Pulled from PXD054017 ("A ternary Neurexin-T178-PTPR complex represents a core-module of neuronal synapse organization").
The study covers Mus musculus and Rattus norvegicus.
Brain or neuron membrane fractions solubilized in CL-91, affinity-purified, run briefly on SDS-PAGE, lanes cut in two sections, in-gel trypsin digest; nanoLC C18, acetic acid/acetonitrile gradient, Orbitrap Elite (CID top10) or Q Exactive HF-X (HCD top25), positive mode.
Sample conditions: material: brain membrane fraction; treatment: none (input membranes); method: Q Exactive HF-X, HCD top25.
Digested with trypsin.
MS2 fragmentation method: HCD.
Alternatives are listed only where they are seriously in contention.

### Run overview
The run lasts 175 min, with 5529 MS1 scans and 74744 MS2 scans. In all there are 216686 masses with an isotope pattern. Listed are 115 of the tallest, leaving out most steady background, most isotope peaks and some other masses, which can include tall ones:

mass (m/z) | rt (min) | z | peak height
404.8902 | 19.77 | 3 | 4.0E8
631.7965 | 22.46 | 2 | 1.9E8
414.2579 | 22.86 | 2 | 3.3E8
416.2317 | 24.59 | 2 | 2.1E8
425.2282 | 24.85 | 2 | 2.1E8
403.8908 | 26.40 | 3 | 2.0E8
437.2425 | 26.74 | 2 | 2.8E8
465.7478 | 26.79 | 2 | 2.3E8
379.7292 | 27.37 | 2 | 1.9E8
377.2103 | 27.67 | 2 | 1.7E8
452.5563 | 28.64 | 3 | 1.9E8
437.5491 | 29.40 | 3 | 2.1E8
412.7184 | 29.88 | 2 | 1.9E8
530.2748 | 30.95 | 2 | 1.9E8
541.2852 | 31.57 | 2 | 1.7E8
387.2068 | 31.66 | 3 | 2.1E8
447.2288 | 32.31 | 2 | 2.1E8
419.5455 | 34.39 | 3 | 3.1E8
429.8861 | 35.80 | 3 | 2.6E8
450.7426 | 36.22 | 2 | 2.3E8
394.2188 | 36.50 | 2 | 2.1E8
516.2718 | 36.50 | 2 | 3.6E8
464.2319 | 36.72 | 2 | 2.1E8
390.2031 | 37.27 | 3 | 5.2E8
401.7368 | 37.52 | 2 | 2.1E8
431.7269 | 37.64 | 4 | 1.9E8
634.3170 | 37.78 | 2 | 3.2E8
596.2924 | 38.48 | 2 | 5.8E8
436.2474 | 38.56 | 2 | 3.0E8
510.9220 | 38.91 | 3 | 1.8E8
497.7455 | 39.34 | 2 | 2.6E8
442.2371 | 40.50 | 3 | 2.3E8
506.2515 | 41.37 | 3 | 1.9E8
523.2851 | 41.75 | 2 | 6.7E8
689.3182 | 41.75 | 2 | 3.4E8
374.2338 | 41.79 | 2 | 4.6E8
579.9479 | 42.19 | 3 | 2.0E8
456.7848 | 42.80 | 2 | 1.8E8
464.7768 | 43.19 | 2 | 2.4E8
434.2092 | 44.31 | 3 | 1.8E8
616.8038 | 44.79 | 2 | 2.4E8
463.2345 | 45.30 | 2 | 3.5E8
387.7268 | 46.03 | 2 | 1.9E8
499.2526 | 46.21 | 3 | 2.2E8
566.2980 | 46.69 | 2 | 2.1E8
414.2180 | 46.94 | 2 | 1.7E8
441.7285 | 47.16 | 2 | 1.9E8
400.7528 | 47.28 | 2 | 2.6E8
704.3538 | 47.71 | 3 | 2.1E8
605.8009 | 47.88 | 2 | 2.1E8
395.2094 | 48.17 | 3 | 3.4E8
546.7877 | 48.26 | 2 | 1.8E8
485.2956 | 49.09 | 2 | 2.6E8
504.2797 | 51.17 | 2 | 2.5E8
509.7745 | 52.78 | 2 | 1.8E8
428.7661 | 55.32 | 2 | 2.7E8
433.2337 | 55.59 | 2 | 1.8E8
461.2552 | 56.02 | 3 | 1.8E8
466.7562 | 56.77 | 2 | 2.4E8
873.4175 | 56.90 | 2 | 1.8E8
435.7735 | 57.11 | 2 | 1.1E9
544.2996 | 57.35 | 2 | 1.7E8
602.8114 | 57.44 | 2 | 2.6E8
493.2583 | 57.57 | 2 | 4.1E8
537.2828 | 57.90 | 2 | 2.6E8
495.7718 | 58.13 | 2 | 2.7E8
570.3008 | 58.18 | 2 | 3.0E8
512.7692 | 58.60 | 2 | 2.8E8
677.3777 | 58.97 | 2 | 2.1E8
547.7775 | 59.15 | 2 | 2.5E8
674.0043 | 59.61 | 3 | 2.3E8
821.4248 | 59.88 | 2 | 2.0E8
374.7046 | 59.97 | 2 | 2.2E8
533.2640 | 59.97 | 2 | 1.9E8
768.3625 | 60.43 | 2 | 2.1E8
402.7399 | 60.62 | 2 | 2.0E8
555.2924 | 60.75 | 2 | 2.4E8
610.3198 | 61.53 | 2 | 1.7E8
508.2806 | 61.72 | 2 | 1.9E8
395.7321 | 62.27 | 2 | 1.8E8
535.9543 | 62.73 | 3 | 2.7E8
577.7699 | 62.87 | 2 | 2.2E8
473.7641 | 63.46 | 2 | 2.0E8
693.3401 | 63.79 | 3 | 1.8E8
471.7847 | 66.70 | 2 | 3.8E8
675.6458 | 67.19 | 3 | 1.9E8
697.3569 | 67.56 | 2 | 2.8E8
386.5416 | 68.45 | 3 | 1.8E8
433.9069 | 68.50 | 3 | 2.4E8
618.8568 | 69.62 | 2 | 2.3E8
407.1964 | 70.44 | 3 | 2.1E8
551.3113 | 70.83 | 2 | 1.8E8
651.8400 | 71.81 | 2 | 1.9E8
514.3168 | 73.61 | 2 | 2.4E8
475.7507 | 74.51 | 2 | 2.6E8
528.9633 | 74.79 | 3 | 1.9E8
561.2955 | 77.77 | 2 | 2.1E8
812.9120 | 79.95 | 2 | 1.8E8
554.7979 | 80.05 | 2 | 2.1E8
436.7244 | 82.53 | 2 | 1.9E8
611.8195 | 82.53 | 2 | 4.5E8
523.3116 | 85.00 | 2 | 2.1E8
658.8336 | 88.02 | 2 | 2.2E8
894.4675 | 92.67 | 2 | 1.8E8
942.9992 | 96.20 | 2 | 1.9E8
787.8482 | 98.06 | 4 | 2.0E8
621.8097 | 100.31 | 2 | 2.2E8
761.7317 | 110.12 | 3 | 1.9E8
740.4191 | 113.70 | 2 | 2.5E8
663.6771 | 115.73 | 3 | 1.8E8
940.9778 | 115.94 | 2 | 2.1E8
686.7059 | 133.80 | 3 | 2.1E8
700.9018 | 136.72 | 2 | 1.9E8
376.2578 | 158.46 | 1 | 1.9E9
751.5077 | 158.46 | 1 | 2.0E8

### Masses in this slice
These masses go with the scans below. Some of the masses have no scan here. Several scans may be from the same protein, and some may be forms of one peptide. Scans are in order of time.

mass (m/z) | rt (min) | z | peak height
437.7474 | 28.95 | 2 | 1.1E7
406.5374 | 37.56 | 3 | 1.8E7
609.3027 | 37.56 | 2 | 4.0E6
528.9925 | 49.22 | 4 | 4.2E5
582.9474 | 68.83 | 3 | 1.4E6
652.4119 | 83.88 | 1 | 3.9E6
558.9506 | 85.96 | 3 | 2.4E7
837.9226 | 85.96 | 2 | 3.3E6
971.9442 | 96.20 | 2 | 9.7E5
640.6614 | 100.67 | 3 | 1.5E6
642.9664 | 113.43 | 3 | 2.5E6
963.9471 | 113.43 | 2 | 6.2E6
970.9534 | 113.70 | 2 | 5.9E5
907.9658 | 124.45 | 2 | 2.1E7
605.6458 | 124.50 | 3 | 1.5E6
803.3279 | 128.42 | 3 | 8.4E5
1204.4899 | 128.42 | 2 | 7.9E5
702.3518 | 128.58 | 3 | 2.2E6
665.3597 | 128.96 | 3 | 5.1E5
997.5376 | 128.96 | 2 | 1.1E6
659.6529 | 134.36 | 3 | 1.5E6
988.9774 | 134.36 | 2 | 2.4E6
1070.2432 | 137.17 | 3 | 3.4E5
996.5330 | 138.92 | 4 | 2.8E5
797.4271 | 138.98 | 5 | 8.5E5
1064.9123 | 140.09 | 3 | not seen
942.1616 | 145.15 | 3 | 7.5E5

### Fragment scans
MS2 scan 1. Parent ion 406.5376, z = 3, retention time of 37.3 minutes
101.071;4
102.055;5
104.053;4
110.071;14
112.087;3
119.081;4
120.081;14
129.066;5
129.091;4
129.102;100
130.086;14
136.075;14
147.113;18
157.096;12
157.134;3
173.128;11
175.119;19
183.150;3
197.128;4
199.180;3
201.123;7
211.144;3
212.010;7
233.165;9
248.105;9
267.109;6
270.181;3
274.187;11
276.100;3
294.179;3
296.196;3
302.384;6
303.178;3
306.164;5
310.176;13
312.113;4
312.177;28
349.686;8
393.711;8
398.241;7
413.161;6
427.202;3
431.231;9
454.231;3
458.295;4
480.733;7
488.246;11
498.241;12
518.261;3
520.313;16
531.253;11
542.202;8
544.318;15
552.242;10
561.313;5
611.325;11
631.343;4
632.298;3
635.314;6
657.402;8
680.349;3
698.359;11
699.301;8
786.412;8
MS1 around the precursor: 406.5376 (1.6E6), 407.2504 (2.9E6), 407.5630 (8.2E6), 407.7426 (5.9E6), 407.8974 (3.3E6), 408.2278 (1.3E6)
Top candidate: GVTC[Propionamide]HEPLYK
Estimated probability: 90%
Close rivals: none
Assigned peaks:
| m/z | ion |
|---|---|
| 129.102 | a2 |
| 147.113 | y1 |
| 520.313 | y4 |
| 110.071 | imm. H |
| 130.086 | y1-NH3 |
| 136.075 | imm. Y |
| 310.176 | y2 |
| 157.096 | b2 |
| 173.128 | internal VT-CO |
| 531.253 | y8^2+ |
| 248.105 | internal TC[Propionamide]-CO |
| 393.711 | y6^2+ |
| 542.202 | internal TC[Propionamide]HE |
| 786.412 | y6 |
| 201.123 | internal VT |
| 480.733 | y7^2+ |
| 267.109 | internal HE |
| 413.161 | internal TC[Propionamide]H |
| 102.055 | imm. E |
| 312.113 | internal C[Propionamide]H |
| 631.343 | y5-H2O |
| 276.100 | internal TC[Propionamide] |
| 211.144 | internal PL |
| 183.150 | internal PL-CO |

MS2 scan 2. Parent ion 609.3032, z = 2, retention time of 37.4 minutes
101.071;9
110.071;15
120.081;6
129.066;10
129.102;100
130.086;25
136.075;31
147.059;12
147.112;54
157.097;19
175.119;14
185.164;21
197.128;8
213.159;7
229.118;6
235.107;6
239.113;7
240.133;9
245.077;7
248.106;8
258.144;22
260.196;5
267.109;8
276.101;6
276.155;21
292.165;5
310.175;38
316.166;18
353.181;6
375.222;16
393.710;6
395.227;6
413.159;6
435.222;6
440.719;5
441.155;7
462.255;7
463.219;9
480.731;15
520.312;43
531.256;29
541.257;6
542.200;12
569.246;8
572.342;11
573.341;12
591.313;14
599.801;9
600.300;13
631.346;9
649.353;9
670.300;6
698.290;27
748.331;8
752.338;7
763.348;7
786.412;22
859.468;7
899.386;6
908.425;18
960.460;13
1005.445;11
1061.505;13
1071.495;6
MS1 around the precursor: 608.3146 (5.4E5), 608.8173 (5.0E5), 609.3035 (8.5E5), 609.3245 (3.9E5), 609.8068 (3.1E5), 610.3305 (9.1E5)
The same neutral mass as scan 1, at another charge and at about the same time. The peaks in common include scan 1's b2, y1, y2, y4, y6, y6^2+, y7^2+ and y8^2+.
Top candidate: GVTC[Propionamide]HEPLYK
Estimated probability: 90%
Close rivals: none
Assigned peaks:
| m/z | ion |
|---|---|
| 129.102 | a2 |
| 147.112 | y1 |
| 520.312 | y4 |
| 310.175 | y2 |
| 136.075 | imm. Y |
| 531.256 | y8^2+ |
| 698.290 | b6 |
| 130.086 | y1-NH3 |
| 258.144 | b3 |
| 786.412 | y6 |
| 157.097 | b2 |
| 908.425 | b8 |
| 480.731 | y7^2+ |
| 110.071 | imm. H |
| 960.460 | y7 |
| 600.300 | precursor-H2O^2+ |
| 1061.505 | y8 |
| 542.200 | internal TC[Propionamide]HE |
| 649.353 | y5 |
| 240.133 | b3-H2O |
| 631.346 | y5-H2O |
| 248.106 | internal TC[Propionamide]-CO |
| 569.246 | b5 |
| 267.109 | internal HE |
| 239.113 | internal HE-CO |
| 441.155 | internal C[Propionamide]HE |
| 1071.495 | b9 |
| 393.710 | y6^2+ |
| 276.101 | internal TC[Propionamide] |
| 541.257 | a5 |
| 670.300 | a6 |
| 413.159 | internal TC[Propionamide]H |
| 292.165 | y2-H2O |

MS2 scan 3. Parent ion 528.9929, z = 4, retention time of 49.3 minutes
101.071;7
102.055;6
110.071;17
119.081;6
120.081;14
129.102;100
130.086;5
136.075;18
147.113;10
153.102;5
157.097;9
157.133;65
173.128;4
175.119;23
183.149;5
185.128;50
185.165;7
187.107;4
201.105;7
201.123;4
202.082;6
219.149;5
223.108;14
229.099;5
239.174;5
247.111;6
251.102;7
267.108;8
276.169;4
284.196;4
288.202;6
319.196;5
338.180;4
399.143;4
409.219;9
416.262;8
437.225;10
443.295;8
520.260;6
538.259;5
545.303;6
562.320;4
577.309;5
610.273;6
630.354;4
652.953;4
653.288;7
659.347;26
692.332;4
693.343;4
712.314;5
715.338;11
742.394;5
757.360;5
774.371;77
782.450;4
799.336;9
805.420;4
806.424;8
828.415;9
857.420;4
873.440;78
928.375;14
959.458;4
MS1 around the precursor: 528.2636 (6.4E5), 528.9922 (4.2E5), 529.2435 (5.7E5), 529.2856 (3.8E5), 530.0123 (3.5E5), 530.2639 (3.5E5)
Top candidate: GVTC[Carbamidomethyl]HEPLYKESC[Propionamide]EAYR
Estimated probability: 90%
Close rivals: none
Assigned peaks:
| m/z | ion |
|---|---|
| 129.102 | a2 |
| 175.119 | y1 |
| 136.075 | imm. Y |
| 110.071 | imm. H |
| 928.375 | y7 |
| 715.338 | y11^2+ |
| 409.219 | y3 |
| 157.097 | b2 |
| 799.336 | y6 |
| 653.288 | y15^3+ isotope |
| 102.055 | imm. E |
| 610.273 | y9^2+ |
| 712.314 | y5 |
| 538.259 | y4 |
| 652.953 | y15^3+ |
| 338.180 | y2 |
| 399.143 | internal TC[Carbamidomethyl]H |
| 692.332 | b12-H2O^2+ |

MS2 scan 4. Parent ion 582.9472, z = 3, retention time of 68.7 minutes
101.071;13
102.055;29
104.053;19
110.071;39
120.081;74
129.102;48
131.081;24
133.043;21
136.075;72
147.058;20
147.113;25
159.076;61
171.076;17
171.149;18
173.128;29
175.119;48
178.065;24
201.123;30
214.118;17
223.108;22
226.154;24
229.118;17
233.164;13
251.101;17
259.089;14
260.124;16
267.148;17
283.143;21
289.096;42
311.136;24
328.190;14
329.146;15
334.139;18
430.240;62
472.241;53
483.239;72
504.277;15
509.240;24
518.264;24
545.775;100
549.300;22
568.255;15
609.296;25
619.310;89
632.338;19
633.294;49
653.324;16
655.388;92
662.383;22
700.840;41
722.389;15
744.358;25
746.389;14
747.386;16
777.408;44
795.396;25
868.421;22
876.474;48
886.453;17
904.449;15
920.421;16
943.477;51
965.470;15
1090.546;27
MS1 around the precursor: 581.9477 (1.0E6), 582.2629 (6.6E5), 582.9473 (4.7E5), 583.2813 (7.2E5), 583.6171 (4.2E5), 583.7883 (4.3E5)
Top candidate: TGTSYFFGGC[Propionamide]PKPASR
Estimated probability: 75%
Close rivals: none
Assigned peaks:
| m/z | ion |
|---|---|
| 545.775 | y10^2+ |
| 655.388 | y6 |
| 619.310 | y11^2+ |
| 120.081 | imm. F |
| 136.075 | imm. Y |
| 430.240 | y4 |
| 159.076 | b2 |
| 472.241 | y9^2+ |
| 943.477 | y9 |
| 175.119 | y1 |
| 289.096 | internal GGC[Propionamide] |
| 700.840 | y12^2+ |
| 1090.546 | y10 |
| 744.358 | y13^2+ |
| 226.154 | internal PK |
| 131.081 | a2 |
| 311.136 | internal YF |
| 223.108 | internal SY-CO |
| 283.143 | internal YF-CO |
| 886.453 | y8 |
| 251.101 | internal SY |
| 260.124 | b3 |
| 329.146 | b4-H2O |

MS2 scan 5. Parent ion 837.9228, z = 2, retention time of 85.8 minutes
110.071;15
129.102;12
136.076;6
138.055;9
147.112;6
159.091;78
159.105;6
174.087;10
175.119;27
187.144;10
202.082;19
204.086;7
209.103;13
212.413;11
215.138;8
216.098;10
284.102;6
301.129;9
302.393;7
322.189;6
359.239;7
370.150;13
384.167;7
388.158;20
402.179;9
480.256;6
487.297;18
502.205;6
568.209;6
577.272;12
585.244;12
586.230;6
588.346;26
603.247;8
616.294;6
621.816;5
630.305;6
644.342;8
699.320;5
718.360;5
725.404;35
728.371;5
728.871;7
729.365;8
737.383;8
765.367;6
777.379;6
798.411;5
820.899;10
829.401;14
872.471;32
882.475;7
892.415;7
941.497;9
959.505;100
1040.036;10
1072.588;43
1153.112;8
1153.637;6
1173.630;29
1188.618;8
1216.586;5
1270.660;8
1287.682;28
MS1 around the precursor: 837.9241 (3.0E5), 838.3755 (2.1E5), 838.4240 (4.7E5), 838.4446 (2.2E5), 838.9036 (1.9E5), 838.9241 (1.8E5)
Top candidate: NSWNTISFHTGAALR
Estimated probability: 99%
Close rivals: none
Assigned peaks:
| m/z | ion |
|---|---|
| 959.505 | y9 |
| 159.091 | imm. W |
| 1072.588 | y10 |
| 725.404 | y7 |
| 872.471 | y8 |
| 1173.630 | y11 |
| 1287.682 | y12 |
| 175.119 | y1 |
| 588.346 | y6 |
| 388.158 | b3 |
| 202.082 | b2 |
| 487.297 | y5 |
| 110.071 | imm. H |
| 829.401 | precursor-NH3^2+ |
| 370.150 | b3-H2O |
| 585.244 | b5-H2O |
| 174.087 | a2 |
| 187.144 | internal TI-CO |
| 216.098 | internal NT |
| 402.179 | internal WNT |
| 941.497 | y9-H2O |
| 301.129 | internal WN |
| 1270.660 | y12-NH3 |
| 737.383 | y13^2+ |
| 644.342 | y12^2+ |
| 729.365 | y13-NH3^2+ isotope |
| 603.247 | b5 |
| 215.138 | internal TI |
| 384.167 | internal WNT-H2O |
| 728.871 | y13-NH3^2+ |
| 359.239 | y3 |
| 586.230 | b5-NH3 |
| 480.256 | y9^2+ |
| 502.205 | b4 |
| 728.371 | y13-H2O^2+ |

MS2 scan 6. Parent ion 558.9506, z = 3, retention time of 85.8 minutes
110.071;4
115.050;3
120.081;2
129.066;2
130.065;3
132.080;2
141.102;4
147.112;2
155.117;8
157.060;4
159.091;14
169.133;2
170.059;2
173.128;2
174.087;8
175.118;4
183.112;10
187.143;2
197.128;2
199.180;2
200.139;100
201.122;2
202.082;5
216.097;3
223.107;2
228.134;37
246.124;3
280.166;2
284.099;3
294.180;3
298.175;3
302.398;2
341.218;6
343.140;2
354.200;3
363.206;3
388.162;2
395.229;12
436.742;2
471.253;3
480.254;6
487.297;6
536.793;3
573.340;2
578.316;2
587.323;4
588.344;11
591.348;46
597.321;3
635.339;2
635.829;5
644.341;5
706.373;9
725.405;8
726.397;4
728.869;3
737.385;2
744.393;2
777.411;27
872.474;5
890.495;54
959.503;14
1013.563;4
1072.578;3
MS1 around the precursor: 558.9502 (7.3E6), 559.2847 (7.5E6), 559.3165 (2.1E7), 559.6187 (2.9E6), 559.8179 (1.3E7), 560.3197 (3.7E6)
The same neutral mass as scan 5, in a different charge state and at about the same time. The peaks in common include scan 5's y6, y7, y8, y9, y9^2+, y10, y12^2+ and y13^2+.
Top candidate: NSWNTISFHTGAALR
Estimated probability: 99%
Close rivals: none
Assigned peaks:
| m/z | ion |
|---|---|
| 959.503 | y9 |
| 159.091 | imm. W |
| 588.344 | y6 |
| 725.405 | y7 |
| 174.087 | a2 |
| 480.254 | y9^2+ |
| 487.297 | y5 |
| 872.474 | y8 |
| 202.082 | b2 |
| 644.341 | y12^2+ |
| 635.829 | y12-NH3^2+ |
| 110.071 | imm. H |
| 587.323 | y11^2+ |
| 726.397 | y7 isotope |
| 175.118 | y1 |
| 363.206 | y7^2+ |
| 728.869 | y13-NH3^2+ |
| 1072.578 | y10 |
| 354.200 | y7-H2O^2+ |
| 471.253 | y9-H2O^2+ |
| 536.793 | y10^2+ |
| 388.162 | b3 |
| 635.339 | y12-H2O^2+ |
| 120.081 | imm. F |
| 737.385 | y13^2+ |
| 578.316 | y11-H2O^2+ |
| 436.742 | y8^2+ |
Probable second peptide in the scan: NIIADPVTFK (2+), giving y1 147.112, b2 228.134, y2 294.180, b3 341.218, y3 395.229, y5 591.348, y6 706.373, y7 777.411, y8 890.495

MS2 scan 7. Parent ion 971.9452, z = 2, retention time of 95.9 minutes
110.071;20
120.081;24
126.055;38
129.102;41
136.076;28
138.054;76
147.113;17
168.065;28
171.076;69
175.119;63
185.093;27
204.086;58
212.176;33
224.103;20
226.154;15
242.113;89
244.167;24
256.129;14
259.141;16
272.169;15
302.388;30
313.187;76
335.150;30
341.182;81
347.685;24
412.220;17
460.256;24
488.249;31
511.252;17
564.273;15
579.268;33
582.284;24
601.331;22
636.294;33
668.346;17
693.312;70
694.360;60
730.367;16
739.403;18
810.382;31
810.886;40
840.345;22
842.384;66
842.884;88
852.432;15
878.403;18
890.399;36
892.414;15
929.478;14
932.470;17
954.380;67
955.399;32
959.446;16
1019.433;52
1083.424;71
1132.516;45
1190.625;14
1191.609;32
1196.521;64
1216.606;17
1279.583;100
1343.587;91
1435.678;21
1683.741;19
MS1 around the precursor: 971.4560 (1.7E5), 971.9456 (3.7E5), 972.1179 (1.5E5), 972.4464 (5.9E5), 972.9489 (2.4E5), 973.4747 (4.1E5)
Top candidate: TSAPSGVFLENM[Oxidation]GGPFC[Carbamidomethyl]R
Estimated probability: 99%
Close rivals: none
Assigned peaks:
| m/z | ion |
|---|---|
| 1279.583 | y11-CH4SO |
| 1343.587 | y11 |
| 242.113 | b3-H2O |
| 842.884 | y15^2+ isotope |
| 341.182 | internal PSGV |
| 1083.424 | y9 |
| 693.312 | y6 |
| 171.076 | b2-H2O |
| 954.380 | y8 |
| 842.384 | y15^2+ |
| 1196.521 | y10 |
| 175.119 | y1 |
| 1019.433 | y9-CH4SO |
| 1132.516 | y10-CH4SO |
| 810.886 | y15-CH4SO^2+ isotope |
| 890.399 | y8-CH4SO |
| 636.294 | y5 |
| 579.268 | y4 |
| 955.399 | y8 isotope |
| 488.249 | internal PSGVF |
| 810.382 | y15-CH4SO^2+ |
| 335.150 | y2 |
| 120.081 | imm. F |
| 582.284 | b7-H2O |
| 840.345 | y7 |
| 601.331 | internal PSGVFL |
| 1435.678 | y13-CH4SO |
| 1683.741 | y15 |
| 256.129 | internal SAP |

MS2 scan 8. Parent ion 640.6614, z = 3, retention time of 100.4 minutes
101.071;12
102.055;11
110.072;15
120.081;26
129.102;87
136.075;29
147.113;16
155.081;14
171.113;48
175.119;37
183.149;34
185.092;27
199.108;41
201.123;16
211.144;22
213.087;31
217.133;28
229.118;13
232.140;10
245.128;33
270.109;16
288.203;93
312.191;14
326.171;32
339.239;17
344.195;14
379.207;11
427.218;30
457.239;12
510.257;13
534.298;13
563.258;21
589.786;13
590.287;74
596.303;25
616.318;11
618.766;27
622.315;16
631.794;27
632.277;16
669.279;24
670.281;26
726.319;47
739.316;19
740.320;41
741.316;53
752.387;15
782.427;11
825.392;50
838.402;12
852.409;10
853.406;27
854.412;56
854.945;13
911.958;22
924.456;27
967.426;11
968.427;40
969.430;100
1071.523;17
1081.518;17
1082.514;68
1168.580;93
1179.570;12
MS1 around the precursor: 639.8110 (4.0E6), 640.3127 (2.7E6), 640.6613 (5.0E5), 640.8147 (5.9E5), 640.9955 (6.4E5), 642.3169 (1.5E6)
Top candidate: PDGSGPLKPFVVYC[Carbamidomethyl]DIR
Estimated probability: 99%
Close rivals: none
Assigned peaks:
| m/z | ion |
|---|---|
| 1168.580 | y9 |
| 288.203 | y2 |
| 825.392 | y6 |
| 726.319 | y5 |
| 175.119 | y1 |
| 213.087 | b2 |
| 136.075 | imm. Y |
| 924.456 | y7 |
| 185.092 | a2 |
| 120.081 | imm. F |
| 911.958 | y16^2+ |
| 563.258 | y4 |
| 1071.523 | y8 |
| 339.239 | internal PLK |
| 270.109 | b3 |
| 752.387 | b8 |
| 344.195 | internal PFV |
| 782.427 | y13^2+ |

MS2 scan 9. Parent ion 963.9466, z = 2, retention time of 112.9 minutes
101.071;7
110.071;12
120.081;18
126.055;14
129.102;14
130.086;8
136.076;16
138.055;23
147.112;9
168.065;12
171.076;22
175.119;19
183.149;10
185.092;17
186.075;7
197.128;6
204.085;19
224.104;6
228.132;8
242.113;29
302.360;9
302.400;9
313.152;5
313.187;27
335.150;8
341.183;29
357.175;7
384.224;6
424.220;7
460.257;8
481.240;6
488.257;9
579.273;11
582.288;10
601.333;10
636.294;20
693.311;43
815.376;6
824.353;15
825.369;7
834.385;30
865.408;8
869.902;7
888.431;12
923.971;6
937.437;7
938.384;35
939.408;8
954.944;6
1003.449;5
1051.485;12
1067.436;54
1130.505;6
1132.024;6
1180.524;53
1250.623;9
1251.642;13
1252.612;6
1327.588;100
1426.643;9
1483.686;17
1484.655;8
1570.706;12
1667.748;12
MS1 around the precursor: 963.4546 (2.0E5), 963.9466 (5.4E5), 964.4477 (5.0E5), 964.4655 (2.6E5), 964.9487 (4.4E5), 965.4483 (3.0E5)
Against scan 7, the neutral mass is about 16.00 Da lighter. Shared peaks include that scan's y1, y2, y4, y5 and y6. Shifted by that mass: that scan's y7 to 824.353, y8 to 938.384, y9 to 1067.436, y10 to 1180.524, y11 to 1327.588.
Top candidate: TSAPSGVFLENMGGPFC[Carbamidomethyl]R
Estimated probability: 99%
Close rivals: none
Assigned peaks:
| m/z | ion |
|---|---|
| 1327.588 | y11 |
| 1067.436 | y9 |
| 1180.524 | y10 |
| 693.311 | y6 |
| 938.384 | y8 |
| 834.385 | y15^2+ |
| 242.113 | b3-H2O |
| 341.183 | internal PSGV |
| 171.076 | b2-H2O |
| 636.294 | y5 |
| 175.119 | y1 |
| 120.081 | imm. F |
| 1483.686 | y13 |
| 185.092 | internal PS |
| 824.353 | y7 |
| 1667.748 | y15 |
| 1570.706 | y14 |
| 579.273 | y4 |
| 601.333 | internal PSGVFL |
| 582.288 | b7-H2O |
| 1426.643 | y12 |
| 335.150 | y2 |
| 825.369 | y15-H2O^2+ |
| 869.902 | y16^2+ |
| 357.175 | b4 |
| 954.944 | precursor-H2O^2+ |
| 313.152 | internal APSG |

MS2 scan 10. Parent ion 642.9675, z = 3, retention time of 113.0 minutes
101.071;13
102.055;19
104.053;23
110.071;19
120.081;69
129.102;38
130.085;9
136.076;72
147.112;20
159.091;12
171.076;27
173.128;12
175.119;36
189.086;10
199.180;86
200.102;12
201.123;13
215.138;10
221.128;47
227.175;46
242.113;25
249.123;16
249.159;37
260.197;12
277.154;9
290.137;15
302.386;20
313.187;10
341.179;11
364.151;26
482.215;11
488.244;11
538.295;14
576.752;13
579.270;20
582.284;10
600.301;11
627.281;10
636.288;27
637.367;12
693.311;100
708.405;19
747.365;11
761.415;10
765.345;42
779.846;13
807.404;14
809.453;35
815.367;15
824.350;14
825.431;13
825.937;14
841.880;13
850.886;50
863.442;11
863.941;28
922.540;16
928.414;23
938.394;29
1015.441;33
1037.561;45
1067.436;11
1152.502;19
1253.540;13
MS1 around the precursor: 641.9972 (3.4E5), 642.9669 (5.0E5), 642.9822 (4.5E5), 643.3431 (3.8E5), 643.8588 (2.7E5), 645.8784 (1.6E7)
Same neutral mass as scan 9, at another charge and at about the same time. Shared peaks include that scan's y1, y4, y5, y6, y7, y8 and y9.
Top candidate: TSAPSGVFLENMGGPFC[Carbamidomethyl]R
Estimated probability: 99%
Close rivals: none
Assigned peaks:
| m/z | ion |
|---|---|
| 693.311 | y6 |
| 120.081 | imm. F |
| 175.119 | y1 |
| 938.394 | y8 |
| 636.288 | y5 |
| 171.076 | b2-H2O |
| 242.113 | b3-H2O |
| 104.053 | imm. M |
| 579.270 | y4 |
| 102.055 | imm. E |
| 290.137 | y4^2+ |
| 824.350 | y7 |
| 341.179 | internal PSGV |
| 1067.436 | y9 |
| 482.215 | y3 |
| 488.244 | internal PSGVF |
| 600.301 | b7 |
| 747.365 | b8 |
| 582.284 | b7-H2O |
| 189.086 | b2 |
Probable second peptide in the scan: TFDLTAVSYLR (2+), giving b2 249.123, b3 364.151, y4 538.295, y5 637.367, y6 708.405, y7 809.453, y8 922.540, y9 1037.561

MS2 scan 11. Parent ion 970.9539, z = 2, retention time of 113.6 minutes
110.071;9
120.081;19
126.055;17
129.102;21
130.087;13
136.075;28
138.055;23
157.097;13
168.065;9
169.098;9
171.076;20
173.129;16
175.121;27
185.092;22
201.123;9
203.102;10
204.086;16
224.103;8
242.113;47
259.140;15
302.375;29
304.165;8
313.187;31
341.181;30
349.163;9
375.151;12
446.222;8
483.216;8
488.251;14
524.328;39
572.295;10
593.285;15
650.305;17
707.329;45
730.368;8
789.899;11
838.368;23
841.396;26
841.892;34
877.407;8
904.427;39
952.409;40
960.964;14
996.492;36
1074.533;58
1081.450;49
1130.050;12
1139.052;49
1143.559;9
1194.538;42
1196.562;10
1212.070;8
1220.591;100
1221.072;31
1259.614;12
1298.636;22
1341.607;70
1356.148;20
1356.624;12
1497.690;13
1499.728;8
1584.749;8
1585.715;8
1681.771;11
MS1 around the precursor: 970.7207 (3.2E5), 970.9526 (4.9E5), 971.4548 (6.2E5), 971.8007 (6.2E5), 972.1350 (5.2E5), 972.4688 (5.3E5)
Against scan 10, this peptide measures about 14.01 Da heavier. Recurring here: that scan's y1. Moved by the same mass: scan 10's y4 to 593.285, y5 to 650.305, y6 to 707.329, y7 to 838.368, y8 to 952.409.
Top candidate: TSAPSGVFLENMGGPFC[Propionamide]R
Estimated probability: 90%
Close rivals: none
Assigned peaks:
| m/z | ion |
|---|---|
| 1341.607 | y11 |
| 1081.450 | y9 |
| 242.113 | b3-H2O |
| 707.329 | y6 |
| 1194.538 | y10 |
| 952.409 | y8 |
| 841.892 | y15^2+ isotope |
| 341.181 | internal PSGV |
| 175.121 | y1 |
| 841.396 | y15^2+ |
| 838.368 | y7 |
| 171.076 | b2-H2O |
| 120.081 | imm. F |
| 650.305 | y5 |
| 593.285 | y4 |
| 488.251 | internal PSGVF |
| 1497.690 | y13 |
| 1681.771 | y15 |
| 349.163 | y2 |
| 304.165 | internal GVF |
| 483.216 | b6-H2O |
| 1584.749 | y14 |

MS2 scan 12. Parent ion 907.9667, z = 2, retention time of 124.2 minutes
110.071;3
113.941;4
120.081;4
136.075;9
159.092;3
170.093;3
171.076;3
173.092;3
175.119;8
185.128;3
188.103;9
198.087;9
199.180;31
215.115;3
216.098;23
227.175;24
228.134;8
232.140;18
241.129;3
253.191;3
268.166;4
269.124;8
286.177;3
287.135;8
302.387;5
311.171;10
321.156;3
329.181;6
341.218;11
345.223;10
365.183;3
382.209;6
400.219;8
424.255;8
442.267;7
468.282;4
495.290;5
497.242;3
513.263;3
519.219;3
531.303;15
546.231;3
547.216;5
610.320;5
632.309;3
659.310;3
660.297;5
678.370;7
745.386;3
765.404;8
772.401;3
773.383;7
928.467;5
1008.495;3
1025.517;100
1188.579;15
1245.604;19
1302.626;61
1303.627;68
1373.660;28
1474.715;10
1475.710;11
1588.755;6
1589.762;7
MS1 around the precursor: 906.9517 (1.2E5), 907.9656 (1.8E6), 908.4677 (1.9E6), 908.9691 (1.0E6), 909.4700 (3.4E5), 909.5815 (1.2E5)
Top candidate: LLNTAGGYPYSFWIGR
Estimated probability: 99%
Close rivals: none
Assigned peaks:
| m/z | ion |
|---|---|
| 1025.517 | y8 |
| 1303.627 | y11 isotope |
| 1302.626 | y11 |
| 199.180 | a2 |
| 1373.660 | y12 |
| 227.175 | b2 |
| 216.098 | internal NT |
| 1245.604 | y10 |
| 232.140 | y2 |
| 1188.579 | y9 |
| 531.303 | y4 |
| 341.218 | b3 |
| 1475.710 | y13 isotope |
| 345.223 | y3 |
| 1474.715 | y13 |
| 311.171 | internal LNT-H2O |
| 188.103 | internal NT-CO |
| 136.075 | imm. Y |
| 198.087 | internal NT-H2O |
| 400.219 | internal LNTA |
| 287.135 | internal NTA |
| 228.134 | internal LN |
| 765.404 | y6 |
| 269.124 | internal NTA-H2O |
| 175.119 | y1 |
| 424.255 | b4-H2O |
| 773.383 | b8-NH3 |
| 678.370 | y5 |
| 1589.762 | y14 isotope |
| 442.267 | b4 |
| 329.181 | internal LNT |
| 1588.755 | y14 |
| 495.290 | b5-H2O |
| 610.320 | b7-NH3 |
| 928.467 | y7 |
| 120.081 | imm. F |
| 1008.495 | y8-NH3 |
| 513.263 | y8^2+ |
| 772.401 | b8-H2O |
| 173.092 | internal TA |
| 215.115 | y2-NH3 |
| 159.092 | imm. W |

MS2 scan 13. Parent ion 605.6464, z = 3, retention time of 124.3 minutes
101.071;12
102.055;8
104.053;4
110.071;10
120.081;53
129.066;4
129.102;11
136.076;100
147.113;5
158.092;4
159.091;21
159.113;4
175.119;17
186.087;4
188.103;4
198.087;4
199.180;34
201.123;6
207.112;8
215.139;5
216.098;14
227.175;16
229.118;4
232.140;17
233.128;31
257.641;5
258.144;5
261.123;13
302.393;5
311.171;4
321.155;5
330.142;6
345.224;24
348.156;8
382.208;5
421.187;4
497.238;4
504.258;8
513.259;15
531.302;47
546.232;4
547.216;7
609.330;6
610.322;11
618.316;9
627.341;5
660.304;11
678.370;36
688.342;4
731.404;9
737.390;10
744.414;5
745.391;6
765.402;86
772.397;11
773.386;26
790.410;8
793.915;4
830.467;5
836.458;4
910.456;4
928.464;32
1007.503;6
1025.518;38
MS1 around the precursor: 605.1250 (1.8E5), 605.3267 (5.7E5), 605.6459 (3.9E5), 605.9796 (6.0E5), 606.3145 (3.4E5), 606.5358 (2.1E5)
Same neutral mass as scan 12, at another charge and at about the same time. Recurring here: that scan's y2, y3, y4, y5, y6, y7, y8 and y8^2+.
Top candidate: LLNTAGGYPYSFWIGR
Estimated probability: 99%
Close rivals: none
Assigned peaks:
| m/z | ion |
|---|---|
| 136.076 | imm. Y |
| 765.402 | y6 |
| 120.081 | imm. F |
| 531.302 | y4 |
| 1025.518 | y8 |
| 678.370 | y5 |
| 199.180 | a2 |
| 928.464 | y7 |
| 233.128 | internal YP-CO |
| 773.386 | b8-NH3 |
| 345.224 | y3 |
| 159.091 | imm. W |
| 175.119 | y1 |
| 232.140 | y2 |
| 227.175 | b2 |
| 513.259 | y8^2+ |
| 216.098 | internal NT |
| 261.123 | internal YP |
| 101.071 | internal AG-CO |
| 610.322 | b7-NH3 |
| 772.397 | b8-H2O |
| 504.258 | y8-H2O^2+ |
| 348.156 | internal PYS |
| 790.410 | b8 |
| 330.142 | internal PYS-H2O |
| 1007.503 | y8-H2O |
| 609.330 | b7-H2O |
| 627.341 | b7 |
| 257.641 | y4-NH3^2+ |
| 188.103 | internal NT-CO |
| 421.187 | internal SFW |
| 186.087 | internal AGG |
| 129.066 | internal AG |
| 198.087 | internal NT-H2O |
| 158.092 | y1-NH3 |
| 910.456 | y7-H2O |

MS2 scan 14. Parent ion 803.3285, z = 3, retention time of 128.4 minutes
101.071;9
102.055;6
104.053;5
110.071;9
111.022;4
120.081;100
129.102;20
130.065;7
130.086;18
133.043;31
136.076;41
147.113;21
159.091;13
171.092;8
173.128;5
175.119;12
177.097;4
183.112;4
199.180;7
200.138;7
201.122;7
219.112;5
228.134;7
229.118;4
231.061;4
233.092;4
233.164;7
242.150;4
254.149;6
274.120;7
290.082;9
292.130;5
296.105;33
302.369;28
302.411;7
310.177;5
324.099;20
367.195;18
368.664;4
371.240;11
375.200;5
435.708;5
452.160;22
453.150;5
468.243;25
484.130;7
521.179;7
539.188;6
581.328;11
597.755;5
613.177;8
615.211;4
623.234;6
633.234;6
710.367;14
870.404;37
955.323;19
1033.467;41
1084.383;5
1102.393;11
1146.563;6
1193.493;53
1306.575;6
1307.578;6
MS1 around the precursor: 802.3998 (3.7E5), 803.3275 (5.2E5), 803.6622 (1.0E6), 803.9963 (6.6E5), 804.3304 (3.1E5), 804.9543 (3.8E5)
Top candidate: C[Carbamidomethyl]YQSWDDFIC[Carbamidomethyl]YC[Carbamidomethyl]ELTGYK
Estimated probability: 99%
Close rivals: none
Assigned peaks:
| m/z | ion |
|---|---|
| 120.081 | imm. F |
| 1193.493 | y9 |
| 1033.467 | y8 |
| 136.076 | imm. Y |
| 870.404 | y7 |
| 296.105 | a2 |
| 133.043 | a1 |
| 468.243 | y4 |
| 452.160 | b3 |
| 147.113 | y1 |
| 324.099 | b2 |
| 129.102 | y1-H2O |
| 955.323 | b7 |
| 130.086 | y1-NH3 |
| 367.195 | y3 |
| 710.367 | y6 |
| 159.091 | imm. W |
| 581.328 | y5 |
| 1102.393 | b8 |
| 101.071 | imm. Q |
| 290.082 | internal C[Carbamidomethyl]E |
| 613.177 | internal C[Carbamidomethyl]YC[Carbamidomethyl]E |
| 274.120 | internal SW |
| 484.130 | internal C[Carbamidomethyl]YC[Carbamidomethyl] |
| 521.179 | b4-H2O |
| 1307.578 | y10 isotope |
| 102.055 | imm. E |
| 539.188 | b4 |
| 1306.575 | y10 |
| 1084.383 | b8-H2O |
| 310.177 | y2 |
| 435.708 | y7^2+ |
| 292.130 | internal YQ |
| 231.061 | internal DD |

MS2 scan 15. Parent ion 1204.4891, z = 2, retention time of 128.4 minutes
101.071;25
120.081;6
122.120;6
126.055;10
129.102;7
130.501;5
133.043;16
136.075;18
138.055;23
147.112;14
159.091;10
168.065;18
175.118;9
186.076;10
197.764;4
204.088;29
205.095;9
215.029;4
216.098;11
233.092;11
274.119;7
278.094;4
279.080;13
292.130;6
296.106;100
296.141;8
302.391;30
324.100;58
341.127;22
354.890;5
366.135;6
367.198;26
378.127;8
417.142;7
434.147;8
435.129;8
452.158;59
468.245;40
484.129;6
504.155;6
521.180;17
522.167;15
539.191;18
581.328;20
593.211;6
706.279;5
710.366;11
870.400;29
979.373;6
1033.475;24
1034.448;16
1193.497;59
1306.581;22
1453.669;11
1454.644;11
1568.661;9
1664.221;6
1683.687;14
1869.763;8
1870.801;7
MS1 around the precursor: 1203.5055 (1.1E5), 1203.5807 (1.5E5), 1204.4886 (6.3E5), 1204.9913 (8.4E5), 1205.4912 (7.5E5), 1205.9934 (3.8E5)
The same neutral mass as scan 14, in a different charge state and at about the same time. The peaks in common include that scan's y3, y4, y5, y6, y7, y8, y9 and y10.
Top candidate: C[Carbamidomethyl]YQSWDDFIC[Carbamidomethyl]YC[Carbamidomethyl]ELTGYK
Estimated probability: 99%
Close rivals: none
Assigned peaks:
| m/z | ion |
|---|---|
| 296.106 | a2 |
| 452.158 | b3 |
| 1193.497 | y9 |
| 324.100 | b2 |
| 468.245 | y4 |
| 870.400 | y7 |
| 367.198 | y3 |
| 101.071 | imm. Q |
| 1033.475 | y8 |
| 1306.581 | y10 |
| 581.328 | y5 |
| 539.191 | b4 |
| 136.075 | imm. Y |
| 521.180 | b4-H2O |
| 133.043 | a1 |
| 522.167 | b4-NH3 |
| 147.112 | y1 |
| 1683.687 | y13 |
| 216.098 | internal QS |
| 710.366 | y6 |
| 1453.669 | y11 |
| 159.091 | imm. W |
| 1568.661 | y12 |
| 1869.763 | y14 |
| 434.147 | b3-H2O |
| 378.127 | internal DDF |
| 435.129 | b3-NH3 |
| 129.102 | y1-H2O |
| 274.119 | internal SW |
| 417.142 | internal WDD |
| 292.130 | internal YQ |
| 120.081 | imm. F |
| 484.129 | internal C[Carbamidomethyl]YC[Carbamidomethyl] |

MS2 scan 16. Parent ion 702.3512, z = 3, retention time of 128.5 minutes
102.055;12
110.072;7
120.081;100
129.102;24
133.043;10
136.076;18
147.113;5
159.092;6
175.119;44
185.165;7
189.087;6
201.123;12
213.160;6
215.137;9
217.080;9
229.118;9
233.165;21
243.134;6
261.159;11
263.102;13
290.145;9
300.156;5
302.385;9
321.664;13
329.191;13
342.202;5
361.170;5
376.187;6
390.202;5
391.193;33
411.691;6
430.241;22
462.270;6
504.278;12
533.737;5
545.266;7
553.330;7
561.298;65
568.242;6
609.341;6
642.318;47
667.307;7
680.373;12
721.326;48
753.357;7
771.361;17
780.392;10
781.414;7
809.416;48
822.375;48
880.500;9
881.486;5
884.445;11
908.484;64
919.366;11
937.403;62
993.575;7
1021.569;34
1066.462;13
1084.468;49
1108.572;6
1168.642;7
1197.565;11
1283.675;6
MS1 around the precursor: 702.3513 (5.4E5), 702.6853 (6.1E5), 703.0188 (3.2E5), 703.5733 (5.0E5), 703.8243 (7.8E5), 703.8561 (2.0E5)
Top candidate: KLGYFAEVLFDTC[Carbamidomethyl]GITDR
Estimated probability: 99%
Close rivals: none
Assigned peaks:
| m/z | ion |
|---|---|
| 120.081 | imm. F |
| 561.298 | y5 |
| 908.484 | b8 |
| 937.403 | y8 |
| 1084.468 | y9 |
| 809.416 | b7 |
| 822.375 | y7 |
| 721.326 | y6 |
| 175.119 | y1 |
| 1021.569 | b9 |
| 391.193 | y3 |
| 136.076 | imm. Y |
| 1066.462 | y9-H2O |
| 263.102 | internal FD |
| 201.123 | internal EV-CO |
| 504.278 | y4 |
| 680.373 | b6 |
| 102.055 | imm. E |
| 1197.565 | y10 |
| 133.043 | imm. C(cam) |
| 290.145 | y2 |
| 229.118 | internal EV |
| 217.080 | internal DT |
| 215.137 | internal IT |
| 880.500 | a8 |
| 993.575 | a9 |
| 781.414 | a7 |
| 185.165 | internal VL-CO |
| 1168.642 | b10 |
| 189.087 | internal DT-CO |
| 1283.675 | b11 |
| 376.187 | internal LFD |
| 213.160 | internal VL |
| 462.270 | b4 |
| 609.341 | b5 |
| 411.691 | y7^2+ |
| 300.156 | internal AEV |
| 342.202 | internal EVL |
| 361.170 | y6^2+ |
| 533.737 | y9-H2O^2+ |
Probable second peptide in the scan: FLEVQYLTGGLIEPDTPGR (3+), giving b2 261.159, y3 329.191, b3 390.202, y4 430.241, y5 545.266, y6 642.318, y7 771.361, b6 780.392, y8 884.445, b10 1108.572

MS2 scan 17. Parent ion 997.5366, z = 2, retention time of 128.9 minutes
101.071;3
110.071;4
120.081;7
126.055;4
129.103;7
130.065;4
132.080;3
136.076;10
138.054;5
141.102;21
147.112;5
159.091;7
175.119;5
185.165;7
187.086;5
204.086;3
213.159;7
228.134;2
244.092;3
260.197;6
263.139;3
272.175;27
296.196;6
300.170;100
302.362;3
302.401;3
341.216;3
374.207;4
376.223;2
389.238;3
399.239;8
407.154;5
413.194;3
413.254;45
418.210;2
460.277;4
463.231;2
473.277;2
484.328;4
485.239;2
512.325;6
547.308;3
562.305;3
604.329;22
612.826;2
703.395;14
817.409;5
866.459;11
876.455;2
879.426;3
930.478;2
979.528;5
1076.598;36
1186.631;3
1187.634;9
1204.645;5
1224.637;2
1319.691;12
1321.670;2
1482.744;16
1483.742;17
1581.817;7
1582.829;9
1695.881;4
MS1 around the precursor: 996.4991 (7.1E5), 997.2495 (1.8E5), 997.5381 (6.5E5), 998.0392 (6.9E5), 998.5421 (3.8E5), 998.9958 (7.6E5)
Top candidate: IWLVYDQPLYVGSAELK
Estimated probability: 99%
Close rivals: none
Assigned peaks:
| m/z | ion |
|---|---|
| 300.170 | b2 |
| 413.254 | b3 |
| 1076.598 | y10 |
| 272.175 | a2 |
| 604.329 | y6 |
| 1483.742 | y13 isotope |
| 1482.744 | y13 |
| 703.395 | y7 |
| 1319.691 | y12 |
| 866.459 | y8 |
| 136.076 | imm. Y |
| 1187.634 | y11-NH3 |
| 1582.829 | y14 isotope |
| 399.239 | internal WLV |
| 1581.817 | y14 |
| 185.165 | internal LV-CO |
| 129.103 | y1-H2O |
| 213.159 | internal LV |
| 159.091 | imm. W |
| 260.197 | y2 |
| 512.325 | b4 |
| 1204.645 | y11 |
| 147.112 | y1 |
| 407.154 | internal YDQ |
| 374.207 | internal PLY |
| 484.328 | a4 |
| 460.277 | y4 |
| 547.308 | y5 |
| 389.238 | y3 |
| 263.139 | internal VY |
| 101.071 | imm. Q |
| 562.305 | internal WLVY |
| 244.092 | internal DQ |
| 376.223 | internal LVY |
| 473.277 | internal PLYV |

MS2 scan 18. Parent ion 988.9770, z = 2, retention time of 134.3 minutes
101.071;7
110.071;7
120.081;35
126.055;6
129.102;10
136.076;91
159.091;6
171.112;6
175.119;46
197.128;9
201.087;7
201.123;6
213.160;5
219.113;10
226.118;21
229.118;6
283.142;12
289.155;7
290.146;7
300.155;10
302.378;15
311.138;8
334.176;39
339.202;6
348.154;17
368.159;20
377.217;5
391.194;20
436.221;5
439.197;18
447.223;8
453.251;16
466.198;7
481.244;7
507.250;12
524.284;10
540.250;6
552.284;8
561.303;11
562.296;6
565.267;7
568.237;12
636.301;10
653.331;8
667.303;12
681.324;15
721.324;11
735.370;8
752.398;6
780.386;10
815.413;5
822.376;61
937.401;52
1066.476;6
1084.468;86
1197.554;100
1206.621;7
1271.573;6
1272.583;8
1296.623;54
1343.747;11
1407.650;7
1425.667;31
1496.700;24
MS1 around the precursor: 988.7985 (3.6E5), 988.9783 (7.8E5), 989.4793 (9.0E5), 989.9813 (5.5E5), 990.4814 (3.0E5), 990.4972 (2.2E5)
Compared with scan 16, this peptide measures about 128.09 Da lighter. Recurring here: that scan's y2, y3, y5, y6, y7, y8, y9 and y10. Shifted by that mass: that scan's b4 to 334.176 (b3 here), b5 to 481.244 (b4 here), b6 to 552.284 (b5 here), b7 to 681.324 (b6 here), b8 to 780.386 (b7 here).
Top candidate: LGYFAEVLFDTC[Carbamidomethyl]GITDR
Estimated probability: 99%
Close rivals: none
Assigned peaks:
| m/z | ion |
|---|---|
| 1197.554 | y10 |
| 136.076 | imm. Y |
| 1084.468 | y9 |
| 822.376 | y7 |
| 1296.623 | y11 |
| 937.401 | y8 |
| 175.119 | y1 |
| 334.176 | b3 |
| 120.081 | imm. F |
| 1425.667 | y12 |
| 1496.700 | y13 |
| 391.194 | y3 |
| 368.159 | internal GYF |
| 439.197 | internal GYFA |
| 348.154 | internal FAE |
| 453.251 | a4 |
| 681.324 | b6 |
| 283.142 | internal YF-CO |
| 721.324 | y6 |
| 561.303 | y5 |
| 524.284 | a5 |
| 780.386 | b7 |
| 219.113 | internal FA |
| 300.155 | internal AEV |
| 447.223 | internal FAEV |
| 552.284 | b5 |
| 653.331 | a6 |
| 311.138 | internal YF |
| 1407.650 | y12-H2O |
| 290.146 | y2 |
| 481.244 | b4 |
| 201.087 | internal AE |
| 752.398 | a7 |
| 229.118 | internal EV |
| 201.123 | internal EV-CO |
| 171.112 | b2 |
| 213.160 | internal VL |

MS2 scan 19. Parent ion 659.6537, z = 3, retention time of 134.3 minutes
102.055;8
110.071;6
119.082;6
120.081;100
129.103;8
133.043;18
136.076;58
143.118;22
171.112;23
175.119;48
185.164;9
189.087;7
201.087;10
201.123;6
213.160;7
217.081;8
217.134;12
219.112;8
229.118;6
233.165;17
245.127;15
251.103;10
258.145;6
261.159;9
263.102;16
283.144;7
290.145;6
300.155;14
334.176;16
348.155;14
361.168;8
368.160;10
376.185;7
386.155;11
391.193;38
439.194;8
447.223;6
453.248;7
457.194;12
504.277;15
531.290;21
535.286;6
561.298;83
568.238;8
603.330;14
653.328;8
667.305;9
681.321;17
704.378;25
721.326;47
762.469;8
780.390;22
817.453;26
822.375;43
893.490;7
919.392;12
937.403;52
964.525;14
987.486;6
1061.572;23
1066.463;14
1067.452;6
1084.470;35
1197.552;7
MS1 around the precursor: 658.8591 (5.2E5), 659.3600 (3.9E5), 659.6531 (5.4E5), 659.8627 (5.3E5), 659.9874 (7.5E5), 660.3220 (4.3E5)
The same neutral mass as scan 18, at another charge and at about the same time. The peaks in common include that scan's y2, y3, y5, y6, y7, y8, y9 and y10.
Top candidate: LGYFAEVLFDTC[Carbamidomethyl]GITDR
Estimated probability: 99%
Close rivals: none
Assigned peaks:
| m/z | ion |
|---|---|
| 120.081 | imm. F |
| 561.298 | y5 |
| 136.076 | imm. Y |
| 937.403 | y8 |
| 175.119 | y1 |
| 721.326 | y6 |
| 822.375 | y7 |
| 391.193 | y3 |
| 1084.470 | y9 |
| 171.112 | b2 |
| 143.118 | a2 |
| 780.390 | b7 |
| 133.043 | imm. C(cam) |
| 681.321 | b6 |
| 233.165 | internal LF-CO |
| 263.102 | internal FD |
| 334.176 | b3 |
| 504.277 | y4 |
| 300.155 | internal AEV |
| 1066.463 | y9-H2O |
| 348.155 | internal FAE |
| 919.392 | y8-H2O |
| 368.160 | internal GYF |
| 201.087 | internal AE |
| 185.164 | internal VL-CO |
| 261.159 | internal LF |
| 439.194 | internal GYFA |
| 102.055 | imm. E |
| 361.168 | y6^2+ |
| 219.112 | internal FA |
| 653.328 | a6 |
| 217.081 | internal DT |
| 189.087 | internal DT-CO |
| 376.185 | internal LFD |
| 1197.552 | y10 |
| 213.160 | internal VL |
| 229.118 | internal EV |
| 1067.452 | y9-NH3 |
| 290.145 | y2 |
| 201.123 | internal EV-CO |
| 447.223 | internal FAEV |

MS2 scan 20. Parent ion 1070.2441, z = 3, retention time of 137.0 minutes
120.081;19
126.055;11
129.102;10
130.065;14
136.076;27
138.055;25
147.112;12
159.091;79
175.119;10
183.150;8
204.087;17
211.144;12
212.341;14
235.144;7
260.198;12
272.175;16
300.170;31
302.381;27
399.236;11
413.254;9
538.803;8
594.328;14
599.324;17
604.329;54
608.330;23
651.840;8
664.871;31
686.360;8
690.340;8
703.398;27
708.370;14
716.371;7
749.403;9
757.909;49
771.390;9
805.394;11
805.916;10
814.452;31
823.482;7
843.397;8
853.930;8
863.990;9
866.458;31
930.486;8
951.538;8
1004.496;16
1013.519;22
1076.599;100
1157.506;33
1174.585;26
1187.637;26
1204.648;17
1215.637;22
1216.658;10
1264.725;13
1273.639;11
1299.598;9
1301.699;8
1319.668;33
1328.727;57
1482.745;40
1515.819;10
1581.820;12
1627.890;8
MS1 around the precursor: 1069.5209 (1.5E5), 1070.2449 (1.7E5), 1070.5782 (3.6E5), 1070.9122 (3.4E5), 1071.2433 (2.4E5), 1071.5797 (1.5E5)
Compared with scan 17, this peptide measures about 1214.65 Da heavier. Shared peaks include that scan's y6, y7, y8, y10, y11, y12, y13 and y14. Shifted by that mass: scan 17's b3 to 1627.890 (b13 here).
Top candidate: VLRPM[Oxidation]PLQTYIWLVYDQPLYVGSAELK
Estimated probability: 80%
Close rivals: VLRPMP[Oxidation]LQTYIWLVYDQPLYVGSAELK 10%; VLRP[Oxidation]MPLQTYIWLVYDQPLYVGSAELK 10%
These differ only in where the modification sits.
Assigned peaks, taking the likeliest candidate:
| m/z | ion |
|---|---|
| 1076.599 | y10 |
| 159.091 | imm. W |
| 1328.727 | b11 |
| 604.329 | y6 |
| 757.909 | b12^2+ |
| 1482.745 | y13 |
| 1319.668 | y12 |
| 300.170 | internal IW |
| 814.452 | b13^2+ |
| 866.458 | y8 |
| 664.871 | b11^2+ |
| 703.398 | y7 |
| 136.076 | imm. Y |
| 1187.637 | y11-NH3 |
| 608.330 | b10^2+ |
| 1215.637 | b10 |
| 599.324 | b10-H2O^2+ |
| 1204.648 | y11 |
| 272.175 | internal IW-CO |
| 594.328 | y11-NH3^2+ |
| 1264.725 | b11-CH4SO |
| 1581.820 | y14 |
| 147.112 | y1 |
| 211.144 | internal PL |
| 260.198 | y2 |
| 399.236 | internal WLV |
| 129.102 | y1-H2O |
| 1216.658 | b10 isotope |
| 749.403 | b12-NH3^2+ |
| 413.254 | internal IWL |
| 863.990 | b14^2+ |
| 951.538 | b8 |
| 686.360 | y7-NH3 |
| 183.150 | internal PL-CO |
| 651.840 | y12-NH3^2+ |
| 1627.890 | b13 |
| 538.803 | y10^2+ |
| 823.482 | b7 |

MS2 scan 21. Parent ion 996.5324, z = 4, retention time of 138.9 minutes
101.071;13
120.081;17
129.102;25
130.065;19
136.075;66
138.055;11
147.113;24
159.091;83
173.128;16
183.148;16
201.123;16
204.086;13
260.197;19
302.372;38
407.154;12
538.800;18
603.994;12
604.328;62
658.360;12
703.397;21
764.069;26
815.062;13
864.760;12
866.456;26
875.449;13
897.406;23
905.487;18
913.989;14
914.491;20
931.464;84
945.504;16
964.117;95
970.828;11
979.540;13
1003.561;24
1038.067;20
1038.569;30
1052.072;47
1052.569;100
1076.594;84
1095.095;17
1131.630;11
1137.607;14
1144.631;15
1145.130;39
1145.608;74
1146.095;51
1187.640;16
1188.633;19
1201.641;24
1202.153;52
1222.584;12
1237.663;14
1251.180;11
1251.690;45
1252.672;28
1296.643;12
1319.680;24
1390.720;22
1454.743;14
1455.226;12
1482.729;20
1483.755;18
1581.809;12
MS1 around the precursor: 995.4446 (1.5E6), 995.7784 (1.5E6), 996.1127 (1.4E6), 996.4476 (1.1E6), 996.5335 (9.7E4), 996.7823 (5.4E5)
Against scan 17, this peptide measures about 1989.04 Da heavier. Recurring here: scan 17's y2, y6, y7, y8, y10, y12, y13 and y14.
Top candidate: VDHRPWVLRPMPLQTYIWLVYDQPLYVGSAELK
Estimated probability: 90%
Close rivals: none
Assigned peaks:
| m/z | ion |
|---|---|
| 1052.569 | b17^2+ isotope |
| 1076.594 | y10 |
| 159.091 | imm. W |
| 136.075 | imm. Y |
| 604.328 | y6 |
| 1202.153 | b19^2+ isotope |
| 1052.072 | b17^2+ |
| 866.456 | y8 |
| 129.102 | y1-H2O |
| 147.113 | y1 |
| 1201.641 | b19^2+ |
| 1003.561 | b8 |
| 1319.680 | y12 |
| 703.397 | y7 |
| 914.491 | b15^2+ isotope |
| 1482.729 | y13 |
| 1188.633 | y11-NH3 isotope |
| 260.197 | y2 |
| 905.487 | b15-NH3^2+ |
| 1483.755 | y13 isotope |
| 538.800 | y10^2+ |
| 1187.640 | y11-NH3 |
| 913.989 | b15^2+ |
| 101.071 | imm. Q |
| 979.540 | y9 |
| 1581.809 | y14 |
| 407.154 | internal YDQ |
| 1251.180 | b20^2+ |

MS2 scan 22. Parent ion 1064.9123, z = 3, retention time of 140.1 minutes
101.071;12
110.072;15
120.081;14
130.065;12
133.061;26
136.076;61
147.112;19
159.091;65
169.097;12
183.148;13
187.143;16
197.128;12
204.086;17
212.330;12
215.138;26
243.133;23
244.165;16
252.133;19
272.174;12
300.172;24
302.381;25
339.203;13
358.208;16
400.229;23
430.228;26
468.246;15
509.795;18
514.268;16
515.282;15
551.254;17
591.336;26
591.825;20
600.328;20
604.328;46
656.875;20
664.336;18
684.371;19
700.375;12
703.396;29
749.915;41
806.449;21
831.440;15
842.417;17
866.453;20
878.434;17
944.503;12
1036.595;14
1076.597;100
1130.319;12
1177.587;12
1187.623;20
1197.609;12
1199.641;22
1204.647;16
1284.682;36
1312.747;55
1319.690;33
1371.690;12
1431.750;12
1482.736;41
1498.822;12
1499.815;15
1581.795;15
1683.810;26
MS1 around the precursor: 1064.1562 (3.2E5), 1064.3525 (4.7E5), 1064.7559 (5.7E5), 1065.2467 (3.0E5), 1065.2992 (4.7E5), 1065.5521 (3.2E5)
Relative to scan 21, this peptide measures about 790.39 Da lighter. Shared peaks include scan 21's y1, y6, y7, y8, y10, y12, y13 and y14. Shifted by that mass, divided by the ion's charge: that scan's b17^2+ to 656.875 (b11^2+ here), b19^2+ to 806.449 (b13^2+ here).
Top candidate: VLRPMPLQTYIWLVYDQPLYVGSAELK
Estimated probability: 99%
Close rivals: none
Assigned peaks:
| m/z | ion |
|---|---|
| 1076.597 | y10 |
| 159.091 | imm. W |
| 136.076 | imm. Y |
| 1312.747 | b11 |
| 604.328 | y6 |
| 749.915 | b12^2+ |
| 1482.736 | y13 |
| 1319.690 | y12 |
| 703.396 | y7 |
| 591.336 | b10-H2O^2+ |
| 215.138 | internal EL-CO |
| 300.172 | internal IW |
| 243.133 | internal EL |
| 1199.641 | b10 |
| 806.449 | b13^2+ |
| 600.328 | b10^2+ |
| 656.875 | b11^2+ |
| 866.453 | y8 |
| 1187.623 | y11-NH3 |
| 591.825 | b10-NH3^2+ |
| 147.112 | y1 |
| 509.795 | b9-H2O^2+ |
| 1204.647 | y11 |
| 1581.795 | y14 |
| 1499.815 | b12 isotope |
| 1036.595 | b9 |
| 339.203 | b6-NH3^2+ |
| 1498.822 | b12 |
| 101.071 | imm. Q |
| 272.174 | internal IW-CO |

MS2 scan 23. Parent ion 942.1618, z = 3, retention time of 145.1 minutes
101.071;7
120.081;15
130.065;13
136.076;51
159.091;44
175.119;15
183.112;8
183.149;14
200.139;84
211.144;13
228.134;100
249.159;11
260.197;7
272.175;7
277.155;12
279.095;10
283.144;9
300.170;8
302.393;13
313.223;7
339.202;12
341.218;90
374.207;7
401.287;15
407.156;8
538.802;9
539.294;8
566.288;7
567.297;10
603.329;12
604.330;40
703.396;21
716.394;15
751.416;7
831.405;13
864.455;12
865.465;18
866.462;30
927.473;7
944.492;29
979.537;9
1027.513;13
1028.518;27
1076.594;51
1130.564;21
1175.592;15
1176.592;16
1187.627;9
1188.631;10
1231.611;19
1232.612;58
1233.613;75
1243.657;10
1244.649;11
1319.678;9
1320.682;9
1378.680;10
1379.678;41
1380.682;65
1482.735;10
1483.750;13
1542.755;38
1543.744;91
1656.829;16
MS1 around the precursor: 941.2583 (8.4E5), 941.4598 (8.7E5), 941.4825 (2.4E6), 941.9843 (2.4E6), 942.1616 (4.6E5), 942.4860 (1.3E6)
Against scan 22, the neutral mass is about 368.25 Da lighter. Shared peaks include scan 22's y6, y7, y8, y10, y12 and y13. Moved by the same mass: that scan's b10 to 831.405 (b7 here), b11 to 944.492 (b8 here), b12 to 1130.564 (b9 here).
Top candidate: PMPLQTYIWLVYDQPLYVGSAELK
Estimated probability: 99%
Close rivals: none
Assigned peaks:
| m/z | ion |
|---|---|
| 136.076 | imm. Y |
| 1076.594 | y10 |
| 159.091 | imm. W |
| 604.330 | y6 |
| 866.462 | y8 |
| 944.492 | b8 |
| 703.396 | y7 |
| 1130.564 | b9 |
| 716.394 | internal PLQTYI |
| 1483.750 | y13 isotope |
| 831.405 | b7 |
| 339.202 | internal PLQ |
| 1244.649 | b10 isotope |
| 1243.657 | b10 |
| 1188.631 | y11-NH3 isotope |
| 567.297 | b5 |
| 1482.735 | y13 |
| 1320.682 | y12 isotope |
| 538.802 | y10^2+ |
| 1187.627 | y11-NH3 |
| 1319.678 | y12 |
| 979.537 | y9 |
| 407.156 | internal YDQ |
| 539.294 | a5 |
| 927.473 | b8-NH3 |
| 374.207 | internal PLY |
| 260.197 | y2 |
| 101.071 | imm. Q |

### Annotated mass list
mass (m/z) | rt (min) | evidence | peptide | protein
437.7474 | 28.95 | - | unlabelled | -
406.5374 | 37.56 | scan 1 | GVTC[Propionamide]HEPLYK | Cntnap1
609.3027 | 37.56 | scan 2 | GVTC[Propionamide]HEPLYK | Cntnap1
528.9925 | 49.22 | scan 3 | GVTC[Carbamidomethyl]HEPLYKESC[Propionamide]EAYR | Cntnap1
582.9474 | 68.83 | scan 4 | TGTSYFFGGC[Propionamide]PKPASR (uncertain) | Cntnap1, if the peptide is right
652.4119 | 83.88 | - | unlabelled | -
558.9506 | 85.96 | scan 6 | NSWNTISFHTGAALR | Cntnap1
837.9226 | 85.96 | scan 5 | NSWNTISFHTGAALR | Cntnap1
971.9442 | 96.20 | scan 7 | TSAPSGVFLENM[Oxidation]GGPFC[Carbamidomethyl]R | Cntnap1
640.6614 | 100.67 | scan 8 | PDGSGPLKPFVVYC[Carbamidomethyl]DIR | Cntnap1
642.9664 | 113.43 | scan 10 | TSAPSGVFLENMGGPFC[Carbamidomethyl]R | Cntnap1
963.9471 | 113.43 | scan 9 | TSAPSGVFLENMGGPFC[Carbamidomethyl]R | Cntnap1
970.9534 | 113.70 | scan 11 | TSAPSGVFLENMGGPFC[Propionamide]R | Cntnap1
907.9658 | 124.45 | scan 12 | LLNTAGGYPYSFWIGR | Cntnap1
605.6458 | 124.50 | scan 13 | LLNTAGGYPYSFWIGR | Cntnap1
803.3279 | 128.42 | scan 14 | C[Carbamidomethyl]YQSWDDFIC[Carbamidomethyl]YC[Carbamidomethyl]ELTGYK | Cntnap1
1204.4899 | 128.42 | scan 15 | C[Carbamidomethyl]YQSWDDFIC[Carbamidomethyl]YC[Carbamidomethyl]ELTGYK | Cntnap1
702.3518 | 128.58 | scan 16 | KLGYFAEVLFDTC[Carbamidomethyl]GITDR | Cntnap1
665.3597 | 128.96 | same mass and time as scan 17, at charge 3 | IWLVYDQPLYVGSAELK | Cntnap1
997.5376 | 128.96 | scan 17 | IWLVYDQPLYVGSAELK | Cntnap1
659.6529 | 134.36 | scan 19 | LGYFAEVLFDTC[Carbamidomethyl]GITDR | Cntnap1
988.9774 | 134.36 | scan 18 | LGYFAEVLFDTC[Carbamidomethyl]GITDR | Cntnap1
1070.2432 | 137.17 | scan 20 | VLRPM[Oxidation]PLQTYIWLVYDQPLYVGSAELK (site uncertain) | Cntnap1
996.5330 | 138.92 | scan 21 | VDHRPWVLRPMPLQTYIWLVYDQPLYVGSAELK | Cntnap1
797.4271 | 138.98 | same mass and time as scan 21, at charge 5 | VDHRPWVLRPMPLQTYIWLVYDQPLYVGSAELK | Cntnap1
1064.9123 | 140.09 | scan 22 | VLRPMPLQTYIWLVYDQPLYVGSAELK | Cntnap1
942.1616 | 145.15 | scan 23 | PMPLQTYIWLVYDQPLYVGSAELK | Cntnap1

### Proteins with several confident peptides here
- Scans 1, 2, 3, 5, 6, 7, 8, 9, 10, 11, 12, 13, 14, 15, 16, 17, 18, 19, 20, 21, 22 and 23: 13 peptides of Contactin-associated protein 1 (Cntnap1, O54991). These scans cover residues 527-544, 556-590, 603-619, 683-698, 784-798, 816-833 and 892-924 of its 1385 residues. Scan 4 may belong here too.